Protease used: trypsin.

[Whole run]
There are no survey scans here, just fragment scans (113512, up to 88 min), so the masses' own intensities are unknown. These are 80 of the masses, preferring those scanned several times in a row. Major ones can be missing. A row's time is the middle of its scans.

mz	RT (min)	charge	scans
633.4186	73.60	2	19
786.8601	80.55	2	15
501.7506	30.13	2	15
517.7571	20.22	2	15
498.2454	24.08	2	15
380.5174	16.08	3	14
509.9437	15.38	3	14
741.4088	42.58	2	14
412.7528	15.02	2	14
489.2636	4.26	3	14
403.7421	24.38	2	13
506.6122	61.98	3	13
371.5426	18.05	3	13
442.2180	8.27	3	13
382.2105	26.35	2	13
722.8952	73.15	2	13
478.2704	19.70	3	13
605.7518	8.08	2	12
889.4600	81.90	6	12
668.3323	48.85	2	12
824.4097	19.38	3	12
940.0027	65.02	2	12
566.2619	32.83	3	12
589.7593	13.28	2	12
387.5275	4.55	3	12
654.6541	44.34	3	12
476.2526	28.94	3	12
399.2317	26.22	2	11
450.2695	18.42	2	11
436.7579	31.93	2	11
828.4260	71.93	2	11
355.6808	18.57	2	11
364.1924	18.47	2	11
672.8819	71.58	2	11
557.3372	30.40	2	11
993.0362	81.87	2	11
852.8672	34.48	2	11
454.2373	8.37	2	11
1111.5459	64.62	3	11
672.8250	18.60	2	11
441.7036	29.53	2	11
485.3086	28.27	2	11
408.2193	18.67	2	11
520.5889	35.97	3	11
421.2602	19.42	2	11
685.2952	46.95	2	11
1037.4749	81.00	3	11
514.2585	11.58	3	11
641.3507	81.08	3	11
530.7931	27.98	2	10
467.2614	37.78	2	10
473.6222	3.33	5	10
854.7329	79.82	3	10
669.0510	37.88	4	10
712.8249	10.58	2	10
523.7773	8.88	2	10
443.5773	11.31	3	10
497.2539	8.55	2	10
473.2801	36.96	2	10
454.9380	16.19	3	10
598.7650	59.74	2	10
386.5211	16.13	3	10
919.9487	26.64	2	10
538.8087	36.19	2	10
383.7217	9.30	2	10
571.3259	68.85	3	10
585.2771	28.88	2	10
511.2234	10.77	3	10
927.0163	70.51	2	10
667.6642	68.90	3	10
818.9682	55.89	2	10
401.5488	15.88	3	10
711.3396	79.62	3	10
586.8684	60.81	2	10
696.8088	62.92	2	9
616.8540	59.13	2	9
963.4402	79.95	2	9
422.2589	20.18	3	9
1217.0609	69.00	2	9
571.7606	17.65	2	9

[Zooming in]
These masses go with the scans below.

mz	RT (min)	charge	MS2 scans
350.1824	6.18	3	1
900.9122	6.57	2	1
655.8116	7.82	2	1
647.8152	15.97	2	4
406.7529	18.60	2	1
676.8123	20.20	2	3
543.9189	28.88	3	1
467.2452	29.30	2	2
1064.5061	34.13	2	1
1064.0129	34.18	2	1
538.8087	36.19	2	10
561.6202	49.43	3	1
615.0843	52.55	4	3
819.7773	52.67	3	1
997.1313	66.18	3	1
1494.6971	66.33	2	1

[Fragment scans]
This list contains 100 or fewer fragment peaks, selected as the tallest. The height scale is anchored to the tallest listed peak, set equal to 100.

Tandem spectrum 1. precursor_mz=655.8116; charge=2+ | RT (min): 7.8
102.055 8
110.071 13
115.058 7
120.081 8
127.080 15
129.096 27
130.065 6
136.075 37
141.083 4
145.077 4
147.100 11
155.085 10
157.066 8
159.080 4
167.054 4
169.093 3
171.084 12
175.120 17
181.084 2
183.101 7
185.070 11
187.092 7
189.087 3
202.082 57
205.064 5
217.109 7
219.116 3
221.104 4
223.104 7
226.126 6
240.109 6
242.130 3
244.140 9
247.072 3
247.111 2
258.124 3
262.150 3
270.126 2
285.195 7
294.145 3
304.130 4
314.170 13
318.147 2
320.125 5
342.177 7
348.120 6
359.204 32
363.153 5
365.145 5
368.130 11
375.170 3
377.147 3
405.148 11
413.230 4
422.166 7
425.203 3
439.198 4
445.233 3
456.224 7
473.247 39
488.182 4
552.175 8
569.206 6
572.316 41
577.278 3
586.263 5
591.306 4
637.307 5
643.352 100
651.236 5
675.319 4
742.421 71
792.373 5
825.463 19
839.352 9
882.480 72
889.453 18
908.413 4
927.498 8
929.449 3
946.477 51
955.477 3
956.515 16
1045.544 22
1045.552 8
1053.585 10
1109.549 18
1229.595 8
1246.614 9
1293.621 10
Leading candidate: SNYGM[Oxidation]VAVNPSR
Confidence in the match: 0.99
Explained peaks: {"175.12": "y1", "262.15": "y2", "359.20": "y3", "473.25": "y4", "572.32": "y5", "643.35": "y6", "742.42": "y7", "889.45": "y8", "445.23": "y8^2", "946.48": "y9", "1109.55": "y10", "202.08": "b2", "365.15": "b3", "422.17": "b4", "569.21": "b5", "244.14": "y2-18", "342.18": "y3-17", "456.22": "y4-17", "825.46": "y8-64", "413.23": "y8-64^2", "882.48": "y9-64", "929.45": "y9-17", "1045.54": "y10-64", "348.12": "b3-17", "552.18": "b5-17", "651.24": "b6-17", "205.06": "internal GM[Oxidation]", "219.12": "internal M[Oxidation]V-28", "247.11": "internal M[Oxidation]V", "304.13": "internal GM[Oxidation]V", "318.15": "internal M[Oxidation]VA", "368.13": "internal YGM[Oxidation]", "375.17": "internal GM[Oxidation]VA", "136.08": "imm(Y)"}

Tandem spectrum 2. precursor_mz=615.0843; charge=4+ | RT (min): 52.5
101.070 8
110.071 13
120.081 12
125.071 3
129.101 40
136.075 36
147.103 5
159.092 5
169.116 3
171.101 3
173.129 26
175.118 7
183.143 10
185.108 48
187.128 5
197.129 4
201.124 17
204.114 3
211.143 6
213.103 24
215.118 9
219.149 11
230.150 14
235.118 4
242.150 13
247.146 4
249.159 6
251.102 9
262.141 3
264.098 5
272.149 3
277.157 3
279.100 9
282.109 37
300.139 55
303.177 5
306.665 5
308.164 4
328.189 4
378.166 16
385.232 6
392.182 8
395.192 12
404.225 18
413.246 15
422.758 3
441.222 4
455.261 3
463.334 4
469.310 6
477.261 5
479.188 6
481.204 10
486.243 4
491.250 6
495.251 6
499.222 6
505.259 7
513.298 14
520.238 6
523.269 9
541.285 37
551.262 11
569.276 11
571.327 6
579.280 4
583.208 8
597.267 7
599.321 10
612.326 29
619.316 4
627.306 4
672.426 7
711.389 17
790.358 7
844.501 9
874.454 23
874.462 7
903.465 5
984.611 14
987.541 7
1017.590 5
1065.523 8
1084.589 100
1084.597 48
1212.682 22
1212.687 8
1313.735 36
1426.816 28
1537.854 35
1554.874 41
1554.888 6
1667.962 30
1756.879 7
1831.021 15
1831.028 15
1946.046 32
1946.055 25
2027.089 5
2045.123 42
Leading candidate: DPSLVDYIQITKPIYVAHTAGR
Confidence in the match: 0.99
Explained peaks: {"175.12": "y1", "303.18": "y3", "404.23": "y4", "541.29": "y5", "612.33": "y6", "306.67": "y6^2", "711.39": "y7", "874.45": "y8", "987.54": "y9", "1084.59": "y10", "1212.69": "y11", "1313.74": "y12", "1426.82": "y13", "1554.87": "y14", "1667.96": "y15", "1831.02": "y16", "1946.05": "y17", "2045.12": "y18", "790.36": "b7", "523.27": "y5-18", "262.14": "y5-18^2", "1537.85": "y14-17", "282.11": "b3-18", "395.19": "b4-18", "173.13": "internal SL-28", "201.12": "internal SL", "211.14": "internal PI", "230.15": "internal TK", "242.15": "internal IQ", "249.16": "internal YI-28", "277.16": "internal YI", "328.19": "internal LVD", "378.17": "internal VDY", "392.18": "internal DYI", "491.25": "internal LVDY", "520.24": "internal DYIQ", "101.07": "imm(Q)", "110.07": "imm(H)", "136.08": "imm(Y)"}

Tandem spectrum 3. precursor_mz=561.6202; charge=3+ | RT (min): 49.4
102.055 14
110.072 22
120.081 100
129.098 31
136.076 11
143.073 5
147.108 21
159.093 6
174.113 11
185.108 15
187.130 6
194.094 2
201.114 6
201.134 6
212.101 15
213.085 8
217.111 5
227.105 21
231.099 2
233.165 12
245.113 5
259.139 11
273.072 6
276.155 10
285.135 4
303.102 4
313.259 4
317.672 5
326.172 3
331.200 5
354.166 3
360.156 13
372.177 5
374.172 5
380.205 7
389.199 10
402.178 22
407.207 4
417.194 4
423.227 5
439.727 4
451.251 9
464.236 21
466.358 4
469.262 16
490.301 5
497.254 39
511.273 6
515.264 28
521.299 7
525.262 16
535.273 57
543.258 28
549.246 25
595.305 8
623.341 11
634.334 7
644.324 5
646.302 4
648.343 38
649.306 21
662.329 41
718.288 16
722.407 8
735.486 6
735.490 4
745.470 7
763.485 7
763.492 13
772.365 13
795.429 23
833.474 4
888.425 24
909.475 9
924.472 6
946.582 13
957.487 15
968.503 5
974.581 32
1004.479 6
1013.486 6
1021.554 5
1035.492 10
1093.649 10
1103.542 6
Leading candidate: TYHFLPEFLASTQ[Deamidated]K
Confidence in the match: 0.99
Explained peaks: {"276.16": "y2", "464.24": "y4", "535.27": "y5", "795.43": "y7", "924.47": "y8", "402.18": "b3", "549.25": "b4", "662.33": "b5", "888.43": "b7", "1035.49": "b8", "644.32": "b5-18", "634.33": "a5", "374.17": "internal PEF", "102.06": "imm(E)", "110.07": "imm(H)", "120.08": "imm(F)", "136.08": "imm(Y)"}

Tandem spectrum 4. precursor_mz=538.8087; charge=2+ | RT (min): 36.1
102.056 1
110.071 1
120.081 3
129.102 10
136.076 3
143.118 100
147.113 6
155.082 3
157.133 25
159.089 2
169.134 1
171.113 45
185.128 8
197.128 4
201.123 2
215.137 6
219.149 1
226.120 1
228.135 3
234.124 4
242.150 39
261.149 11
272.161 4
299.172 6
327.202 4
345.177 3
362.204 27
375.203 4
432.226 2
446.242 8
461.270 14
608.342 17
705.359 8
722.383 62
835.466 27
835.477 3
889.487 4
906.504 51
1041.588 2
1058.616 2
Leading candidate: GIAINFVTNK
Confidence in the match: 0.99
Explained peaks: {"147.11": "y1", "362.20": "y3", "461.27": "y4", "608.34": "y5", "722.38": "y6", "835.47": "y7", "906.50": "y8", "171.11": "b2", "242.15": "b3", "129.10": "y1-18", "345.18": "y3-17", "705.36": "y6-17", "143.12": "a2", "157.13": "internal IA-28", "185.13": "internal IA", "201.12": "internal VT", "228.14": "internal IN", "299.17": "internal AIN", "375.20": "internal INF", "446.24": "internal AINF", "120.08": "imm(F)"}

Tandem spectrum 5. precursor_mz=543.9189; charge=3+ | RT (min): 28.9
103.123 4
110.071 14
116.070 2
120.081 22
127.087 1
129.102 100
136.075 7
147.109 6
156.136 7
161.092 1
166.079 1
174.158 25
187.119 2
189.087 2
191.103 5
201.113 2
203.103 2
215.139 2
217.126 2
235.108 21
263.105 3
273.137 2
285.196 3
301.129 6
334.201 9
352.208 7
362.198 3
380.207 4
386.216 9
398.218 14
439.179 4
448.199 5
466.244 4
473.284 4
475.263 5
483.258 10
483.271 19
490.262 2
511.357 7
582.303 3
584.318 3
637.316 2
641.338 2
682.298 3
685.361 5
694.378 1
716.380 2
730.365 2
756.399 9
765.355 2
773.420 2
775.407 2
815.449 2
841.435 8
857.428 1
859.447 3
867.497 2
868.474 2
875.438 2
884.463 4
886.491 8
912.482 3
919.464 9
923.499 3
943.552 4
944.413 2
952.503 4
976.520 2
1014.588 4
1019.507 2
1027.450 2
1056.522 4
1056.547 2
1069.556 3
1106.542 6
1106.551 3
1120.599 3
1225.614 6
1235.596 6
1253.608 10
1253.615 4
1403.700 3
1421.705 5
Leading candidate: DFFYHYATTPPNR at M+1
Confidence in the match: 0.99
Explained peaks: {"386.22": "y3", "483.27": "y4", "584.32": "y5", "685.36": "y6", "756.40": "y7", "919.46": "y8", "1056.52": "y9", "263.11": "b2", "466.24": "y4-17", "1027.45": "b8-18", "235.11": "a2", "448.20": "internal FYH", "110.07": "imm(H)", "120.08": "imm(F)", "136.08": "imm(Y)"}

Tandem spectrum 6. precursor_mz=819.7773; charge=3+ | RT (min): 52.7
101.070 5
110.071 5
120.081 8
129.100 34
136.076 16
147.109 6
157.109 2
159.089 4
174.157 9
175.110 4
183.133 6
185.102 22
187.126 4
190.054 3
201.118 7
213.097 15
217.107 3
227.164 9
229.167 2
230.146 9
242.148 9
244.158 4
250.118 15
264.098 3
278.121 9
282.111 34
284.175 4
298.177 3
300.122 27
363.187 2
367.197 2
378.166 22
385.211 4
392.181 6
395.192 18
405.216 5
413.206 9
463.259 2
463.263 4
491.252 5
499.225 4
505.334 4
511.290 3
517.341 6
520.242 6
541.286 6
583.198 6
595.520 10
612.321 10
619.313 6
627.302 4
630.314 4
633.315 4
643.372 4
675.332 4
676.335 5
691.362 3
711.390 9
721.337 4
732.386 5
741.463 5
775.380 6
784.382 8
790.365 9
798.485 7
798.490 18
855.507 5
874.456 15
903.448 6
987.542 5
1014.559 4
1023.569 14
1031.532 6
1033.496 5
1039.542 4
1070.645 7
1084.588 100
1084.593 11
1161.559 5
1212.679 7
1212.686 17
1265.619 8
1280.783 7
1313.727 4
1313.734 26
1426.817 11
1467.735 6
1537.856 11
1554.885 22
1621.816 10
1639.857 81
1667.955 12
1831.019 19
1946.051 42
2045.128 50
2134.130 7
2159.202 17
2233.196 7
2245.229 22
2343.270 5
Same neutral mass as scan 2, in a different charge state and at about the same time. Shared peaks include scan 2's y11, y12, y13, y14, y15, y16, y17 and y18.
Leading candidate: DPSLVDYIQITKPIYVAHTAGR
Confidence in the match: 0.99
Explained peaks: {"541.29": "y5", "612.32": "y6", "711.39": "y7", "874.46": "y8", "987.54": "y9", "1084.59": "y10", "1212.69": "y11", "1313.73": "y12", "1426.82": "y13", "1554.89": "y14", "1667.96": "y15", "1831.02": "y16", "1946.05": "y17", "2045.13": "y18", "2245.23": "y20", "300.12": "b3", "413.21": "b4", "627.30": "b6", "790.37": "b7", "903.45": "b8", "157.11": "y1-18", "1537.86": "y14-17", "1014.56": "y18-17^2", "282.11": "b3-18", "395.19": "b4-18", "385.21": "a4", "298.18": "internal PSL", "378.17": "internal VDY", "392.18": "internal DYI", "405.22": "internal YIQ", "491.25": "internal LVDY", "520.24": "internal DYIQ", "675.33": "internal PSLVDY", "101.07": "imm(Q)", "110.07": "imm(H)", "136.08": "imm(Y)"}

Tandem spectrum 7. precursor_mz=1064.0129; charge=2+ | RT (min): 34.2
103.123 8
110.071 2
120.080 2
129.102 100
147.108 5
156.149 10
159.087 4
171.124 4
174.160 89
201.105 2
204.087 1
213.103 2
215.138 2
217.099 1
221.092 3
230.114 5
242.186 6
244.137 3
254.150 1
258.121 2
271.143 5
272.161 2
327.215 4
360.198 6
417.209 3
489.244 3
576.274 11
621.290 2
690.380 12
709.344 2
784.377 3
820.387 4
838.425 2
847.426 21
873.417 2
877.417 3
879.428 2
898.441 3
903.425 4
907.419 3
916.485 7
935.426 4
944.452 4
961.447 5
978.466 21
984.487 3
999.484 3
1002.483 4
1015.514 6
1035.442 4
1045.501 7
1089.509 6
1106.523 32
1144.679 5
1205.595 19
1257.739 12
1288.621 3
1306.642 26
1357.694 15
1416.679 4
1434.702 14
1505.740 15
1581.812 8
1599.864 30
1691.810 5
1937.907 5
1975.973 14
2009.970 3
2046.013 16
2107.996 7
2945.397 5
Leading candidate: YGLTGEAQTVQMGTLSEGQR at M+1
Confidence in the match: 0.99
Explained peaks: {"360.20": "y3", "489.24": "y4", "576.27": "y5", "847.43": "y8", "978.47": "y9", "1106.52": "y10", "1205.60": "y11", "1306.64": "y12", "1434.70": "y13", "1505.74": "y14", "1691.81": "y16", "221.09": "b2", "621.29": "b6", "820.39": "b8", "961.45": "y9-17", "1089.51": "y10-17", "1288.62": "y12-18", "1416.68": "y13-18", "709.34": "y13-17^2", "417.21": "b4-18", "903.43": "b9-18", "1002.48": "b10-18", "254.15": "internal GLT-18", "272.16": "internal GLT"}

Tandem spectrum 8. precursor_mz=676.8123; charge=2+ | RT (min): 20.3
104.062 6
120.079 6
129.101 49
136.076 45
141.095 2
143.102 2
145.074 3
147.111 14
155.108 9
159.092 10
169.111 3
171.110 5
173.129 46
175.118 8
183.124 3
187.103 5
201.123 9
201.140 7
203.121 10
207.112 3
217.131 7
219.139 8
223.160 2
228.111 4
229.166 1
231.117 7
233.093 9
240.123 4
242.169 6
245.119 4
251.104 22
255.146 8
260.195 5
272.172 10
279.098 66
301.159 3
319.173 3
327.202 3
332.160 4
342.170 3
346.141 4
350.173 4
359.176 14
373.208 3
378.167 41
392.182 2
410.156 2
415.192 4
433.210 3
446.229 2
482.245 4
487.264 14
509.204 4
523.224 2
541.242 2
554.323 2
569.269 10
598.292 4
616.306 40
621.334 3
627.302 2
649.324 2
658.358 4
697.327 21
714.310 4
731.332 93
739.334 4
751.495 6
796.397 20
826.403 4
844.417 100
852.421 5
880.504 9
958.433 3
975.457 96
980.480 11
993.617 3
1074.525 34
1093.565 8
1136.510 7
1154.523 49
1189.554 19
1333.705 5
Leading candidate: YDVMIDEQSPR
Confidence in the match: 0.99
Explained peaks: {"175.12": "y1", "272.17": "y2", "487.26": "y4", "616.31": "y5", "731.33": "y6", "844.42": "y7", "975.46": "y8", "1074.53": "y9", "1189.55": "y10", "279.10": "b2", "378.17": "b3", "509.20": "b4", "255.15": "y2-17", "598.29": "y5-18", "714.31": "y6-17", "826.40": "y7-18", "958.43": "y8-17", "251.10": "a2", "350.17": "a3", "203.12": "internal VM-28", "231.12": "internal VM", "346.14": "internal DVM", "136.08": "imm(Y)"}

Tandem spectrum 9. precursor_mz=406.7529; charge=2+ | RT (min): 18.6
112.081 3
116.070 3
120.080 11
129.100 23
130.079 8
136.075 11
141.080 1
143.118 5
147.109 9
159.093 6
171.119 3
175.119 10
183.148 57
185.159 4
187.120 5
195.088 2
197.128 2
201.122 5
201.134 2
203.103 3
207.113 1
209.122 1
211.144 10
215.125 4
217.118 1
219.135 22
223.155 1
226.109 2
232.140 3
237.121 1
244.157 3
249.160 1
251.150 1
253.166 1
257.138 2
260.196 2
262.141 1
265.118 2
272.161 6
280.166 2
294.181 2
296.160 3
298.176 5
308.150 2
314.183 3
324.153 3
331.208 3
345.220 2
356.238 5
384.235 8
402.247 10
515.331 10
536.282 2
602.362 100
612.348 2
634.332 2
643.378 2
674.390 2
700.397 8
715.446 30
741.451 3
Leading candidate: PISLAVGR
Confidence in the match: 0.99
Explained peaks: {"175.12": "y1", "232.14": "y2", "331.21": "y3", "402.25": "y4", "515.33": "y5", "602.36": "y6", "715.45": "y7", "211.14": "b2", "298.18": "b3", "314.18": "y3-17", "384.24": "y4-18", "280.17": "b3-18", "183.15": "a2", "201.12": "internal IS", "272.16": "internal SLA"}

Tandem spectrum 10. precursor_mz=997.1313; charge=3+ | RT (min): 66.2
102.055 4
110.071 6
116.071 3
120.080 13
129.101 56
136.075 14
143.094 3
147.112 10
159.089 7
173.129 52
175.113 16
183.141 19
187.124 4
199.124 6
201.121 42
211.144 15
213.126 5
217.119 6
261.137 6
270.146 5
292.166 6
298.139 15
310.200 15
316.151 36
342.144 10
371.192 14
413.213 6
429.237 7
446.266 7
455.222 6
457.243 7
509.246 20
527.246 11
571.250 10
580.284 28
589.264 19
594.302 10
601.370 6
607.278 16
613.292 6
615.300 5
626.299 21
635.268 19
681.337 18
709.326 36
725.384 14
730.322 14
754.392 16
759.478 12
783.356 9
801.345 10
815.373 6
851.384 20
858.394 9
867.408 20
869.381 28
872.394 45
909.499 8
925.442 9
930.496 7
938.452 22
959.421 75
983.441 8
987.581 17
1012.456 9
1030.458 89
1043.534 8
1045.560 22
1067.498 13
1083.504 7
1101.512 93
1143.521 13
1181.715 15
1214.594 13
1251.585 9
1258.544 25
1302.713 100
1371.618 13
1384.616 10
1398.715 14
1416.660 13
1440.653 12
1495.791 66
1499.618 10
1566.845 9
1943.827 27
Leading candidate: LSSTPEDAGN[Deamidated]GIDISLDSLAASYEAGNYR at M+2
Confidence in the match: 0.90
Explained peaks: {"509.25": "y4", "580.28": "y5", "709.33": "y6", "872.39": "y7", "959.42": "y8", "1030.46": "y9", "1101.51": "y10", "1214.59": "y11", "1416.66": "y13", "1251.59": "y24^2", "201.12": "b2", "615.30": "b6", "730.32": "b7", "858.39": "b9", "1143.52": "b12", "1258.54": "b13", "1371.62": "b14", "1012.46": "y9-18", "1083.50": "y10-18", "270.15": "b3-18", "371.19": "b4-18", "783.36": "b8-18", "1440.65": "b15-18", "173.13": "a2", "298.14": "internal DIS-18", "316.15": "internal DIS", "429.24": "internal IDIS", "102.06": "imm(E)", "136.08": "imm(Y)"}

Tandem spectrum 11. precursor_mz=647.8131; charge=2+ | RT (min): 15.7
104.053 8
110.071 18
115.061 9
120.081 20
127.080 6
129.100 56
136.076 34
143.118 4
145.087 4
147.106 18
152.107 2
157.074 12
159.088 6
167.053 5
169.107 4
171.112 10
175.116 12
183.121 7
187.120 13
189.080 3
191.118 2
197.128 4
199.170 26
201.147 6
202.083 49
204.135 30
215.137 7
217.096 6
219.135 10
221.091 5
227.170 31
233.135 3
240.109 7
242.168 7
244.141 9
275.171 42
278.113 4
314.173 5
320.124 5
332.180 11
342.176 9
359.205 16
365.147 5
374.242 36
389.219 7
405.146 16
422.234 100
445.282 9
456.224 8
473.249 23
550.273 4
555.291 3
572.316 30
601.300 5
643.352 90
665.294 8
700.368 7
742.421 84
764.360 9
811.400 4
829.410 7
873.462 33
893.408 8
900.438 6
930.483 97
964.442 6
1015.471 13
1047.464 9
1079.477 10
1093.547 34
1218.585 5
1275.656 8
Against scan 1, the neutral mass is about 16.00 Da lighter. Recurring here: scan 1's b2, b3, y3, y4, y5, y6 and y7. Shifted by that mass: that scan's y8 to 873.46, y9 to 930.48, y10 to 1093.55.
Leading candidate: SNYGMVAVNPSR
Confidence in the match: 0.99
Explained peaks: {"359.21": "y3", "473.25": "y4", "572.32": "y5", "643.35": "y6", "742.42": "y7", "873.46": "y8", "930.48": "y9", "1093.55": "y10", "202.08": "b2", "365.15": "b3", "244.14": "y2-18", "342.18": "y3-17", "456.22": "y4-17", "555.29": "y5-17", "1015.47": "b10-18", "143.12": "internal VA-28", "171.11": "internal VA", "221.09": "internal YG", "278.11": "internal NY", "104.05": "imm(M)", "136.08": "imm(Y)"}

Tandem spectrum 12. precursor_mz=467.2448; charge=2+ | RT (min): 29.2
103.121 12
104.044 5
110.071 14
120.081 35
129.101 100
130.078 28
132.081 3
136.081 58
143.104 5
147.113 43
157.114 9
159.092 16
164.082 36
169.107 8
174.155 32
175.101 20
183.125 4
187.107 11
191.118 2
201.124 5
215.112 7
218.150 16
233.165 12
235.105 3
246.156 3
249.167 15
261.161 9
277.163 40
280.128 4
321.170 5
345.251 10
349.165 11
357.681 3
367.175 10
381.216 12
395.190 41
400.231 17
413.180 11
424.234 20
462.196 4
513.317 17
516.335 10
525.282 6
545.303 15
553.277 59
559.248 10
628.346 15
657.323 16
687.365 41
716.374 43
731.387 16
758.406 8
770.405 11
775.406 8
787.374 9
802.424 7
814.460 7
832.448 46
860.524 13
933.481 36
Leading candidate: KNYFYAK
Confidence in the match: 0.70
Explained peaks: {"147.11": "y1", "218.15": "y2", "381.22": "y3", "553.28": "b4", "787.37": "b6", "129.10": "y1-18", "201.12": "y2-17", "525.28": "a4", "933.48": "parent", "120.08": "imm(F)"}

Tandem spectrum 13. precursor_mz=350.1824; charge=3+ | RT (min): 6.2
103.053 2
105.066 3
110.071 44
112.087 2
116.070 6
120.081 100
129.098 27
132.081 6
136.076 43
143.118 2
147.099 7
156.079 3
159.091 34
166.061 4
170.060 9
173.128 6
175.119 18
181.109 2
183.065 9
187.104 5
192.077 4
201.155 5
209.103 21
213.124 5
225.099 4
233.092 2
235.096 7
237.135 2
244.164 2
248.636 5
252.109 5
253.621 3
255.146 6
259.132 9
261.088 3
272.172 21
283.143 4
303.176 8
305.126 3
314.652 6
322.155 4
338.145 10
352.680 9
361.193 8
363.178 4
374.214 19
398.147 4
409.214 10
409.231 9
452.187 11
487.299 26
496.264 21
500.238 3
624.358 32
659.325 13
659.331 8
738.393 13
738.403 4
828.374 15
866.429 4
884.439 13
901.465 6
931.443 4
Leading candidate: FYNHLAQR
Confidence in the match: 0.99
Explained peaks: {"175.12": "y1", "303.18": "y2", "374.21": "y3", "487.30": "y4", "624.36": "y5", "738.40": "y6", "901.47": "y7", "361.19": "y6-17^2", "884.44": "y7-17", "283.14": "a2", "252.11": "internal NH", "110.07": "imm(H)", "112.09": "imm(R-17)", "120.08": "imm(F)", "136.08": "imm(Y)"}
Likely also present: AHENVWYSHPR, charge 4, m/z 349.67; its peaks: b2 209.10, y2 272.17, b3 338.15, y3 409.23, b4 452.19, y4 496.26, y5 659.33

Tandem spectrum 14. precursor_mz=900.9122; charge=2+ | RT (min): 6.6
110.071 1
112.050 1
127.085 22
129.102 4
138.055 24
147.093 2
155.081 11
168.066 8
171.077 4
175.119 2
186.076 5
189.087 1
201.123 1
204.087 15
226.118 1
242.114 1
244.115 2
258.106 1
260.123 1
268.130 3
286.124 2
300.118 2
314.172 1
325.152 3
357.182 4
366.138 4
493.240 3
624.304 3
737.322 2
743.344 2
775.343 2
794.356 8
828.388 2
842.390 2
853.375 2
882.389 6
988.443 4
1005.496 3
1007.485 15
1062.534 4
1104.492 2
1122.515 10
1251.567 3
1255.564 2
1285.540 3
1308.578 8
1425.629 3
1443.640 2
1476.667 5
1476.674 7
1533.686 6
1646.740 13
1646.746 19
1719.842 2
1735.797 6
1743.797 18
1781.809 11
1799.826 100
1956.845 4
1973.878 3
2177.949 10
Leading candidate: unknown

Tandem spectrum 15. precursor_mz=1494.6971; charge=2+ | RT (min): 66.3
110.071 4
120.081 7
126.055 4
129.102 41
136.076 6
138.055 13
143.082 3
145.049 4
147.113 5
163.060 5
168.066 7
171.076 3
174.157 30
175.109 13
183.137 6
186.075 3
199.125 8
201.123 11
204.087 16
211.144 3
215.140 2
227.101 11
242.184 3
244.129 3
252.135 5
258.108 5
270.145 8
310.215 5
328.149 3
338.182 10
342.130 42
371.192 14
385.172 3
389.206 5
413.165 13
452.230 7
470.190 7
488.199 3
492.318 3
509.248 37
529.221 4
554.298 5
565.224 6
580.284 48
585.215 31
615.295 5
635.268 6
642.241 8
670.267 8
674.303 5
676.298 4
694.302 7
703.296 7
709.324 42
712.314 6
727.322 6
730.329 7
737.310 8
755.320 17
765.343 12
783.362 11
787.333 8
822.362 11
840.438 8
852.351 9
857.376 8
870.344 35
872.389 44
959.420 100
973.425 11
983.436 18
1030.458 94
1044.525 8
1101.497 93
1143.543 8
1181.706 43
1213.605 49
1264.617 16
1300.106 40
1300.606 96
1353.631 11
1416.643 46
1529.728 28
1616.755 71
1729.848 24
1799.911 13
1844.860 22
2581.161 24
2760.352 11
Leading candidate: LSSTPEDAGN[Deamidated]GIDISLDSLAASYEAGNYR at M+1
Confidence in the match: 0.85
Explained peaks: {"338.18": "y2", "452.23": "y3", "509.25": "y4", "580.28": "y5", "709.32": "y6", "872.39": "y7", "959.42": "y8", "1030.46": "y9", "1101.50": "y10", "1416.64": "y13", "1529.73": "y14", "1616.76": "y15", "1729.85": "y16", "1844.86": "y17", "1300.11": "y25^2", "201.12": "b2", "389.21": "b4", "615.30": "b6", "730.33": "b7", "973.43": "b10", "2581.16": "y25-18", "270.15": "b3-18", "371.19": "b4-18", "712.31": "b7-18", "783.36": "b8-18", "1353.63": "b14-18", "143.08": "internal AA", "227.10": "internal PE", "258.11": "internal EAG", "328.15": "internal TPE", "342.13": "internal PED", "413.17": "internal PEDA", "470.19": "internal PEDAG", "585.22": "internal PEDAGN[Deamidated]", "136.08": "imm(Y)", "1300.61": "y25^2 iso1"}

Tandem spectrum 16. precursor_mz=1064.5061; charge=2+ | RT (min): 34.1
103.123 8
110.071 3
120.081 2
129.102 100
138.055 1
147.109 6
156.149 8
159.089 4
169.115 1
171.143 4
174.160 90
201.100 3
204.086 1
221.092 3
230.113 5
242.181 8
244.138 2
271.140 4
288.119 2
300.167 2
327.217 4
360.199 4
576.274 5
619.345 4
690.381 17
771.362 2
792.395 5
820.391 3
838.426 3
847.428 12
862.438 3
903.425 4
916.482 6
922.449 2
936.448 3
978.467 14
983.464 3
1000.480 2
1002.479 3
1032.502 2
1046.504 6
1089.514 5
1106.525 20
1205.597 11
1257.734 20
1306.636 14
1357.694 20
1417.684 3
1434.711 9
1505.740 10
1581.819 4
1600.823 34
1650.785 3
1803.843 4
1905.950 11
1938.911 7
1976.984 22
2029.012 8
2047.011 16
Leading candidate: YGLTGEAQTVQMGTLSEGQR at M+2
Confidence in the match: 0.90
Explained peaks: {"360.20": "y3", "576.27": "y5", "847.43": "y8", "978.47": "y9", "1106.53": "y10", "1205.60": "y11", "1306.64": "y12", "1434.71": "y13", "1505.74": "y14", "1905.95": "y18", "221.09": "b2", "820.39": "b8", "1417.68": "y13-17", "903.43": "b9-18", "1002.48": "b10-18", "792.40": "a8", "288.12": "internal TGE"}

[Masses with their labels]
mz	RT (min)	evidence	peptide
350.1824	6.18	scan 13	FYNHLAQR
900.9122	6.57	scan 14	unknown
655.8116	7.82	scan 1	SNYGM[Oxidation]VAVNPSR
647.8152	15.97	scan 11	SNYGMVAVNPSR
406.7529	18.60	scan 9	PISLAVGR
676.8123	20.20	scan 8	YDVMIDEQSPR
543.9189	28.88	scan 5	DFFYHYATTPPNR at M+1
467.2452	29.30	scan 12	KNYFYAK (uncertain)
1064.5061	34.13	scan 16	YGLTGEAQTVQMGTLSEGQR at M+2
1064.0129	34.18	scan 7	YGLTGEAQTVQMGTLSEGQR at M+1
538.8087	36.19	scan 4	GIAINFVTNK
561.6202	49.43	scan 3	TYHFLPEFLASTQ[Deamidated]K
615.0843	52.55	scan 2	DPSLVDYIQITKPIYVAHTAGR
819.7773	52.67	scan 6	DPSLVDYIQITKPIYVAHTAGR
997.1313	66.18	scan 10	LSSTPEDAGN[Deamidated]GIDISLDSLAASYEAGNYR at M+2
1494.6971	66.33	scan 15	LSSTPEDAGN[Deamidated]GIDISLDSLAASYEAGNYR at M+1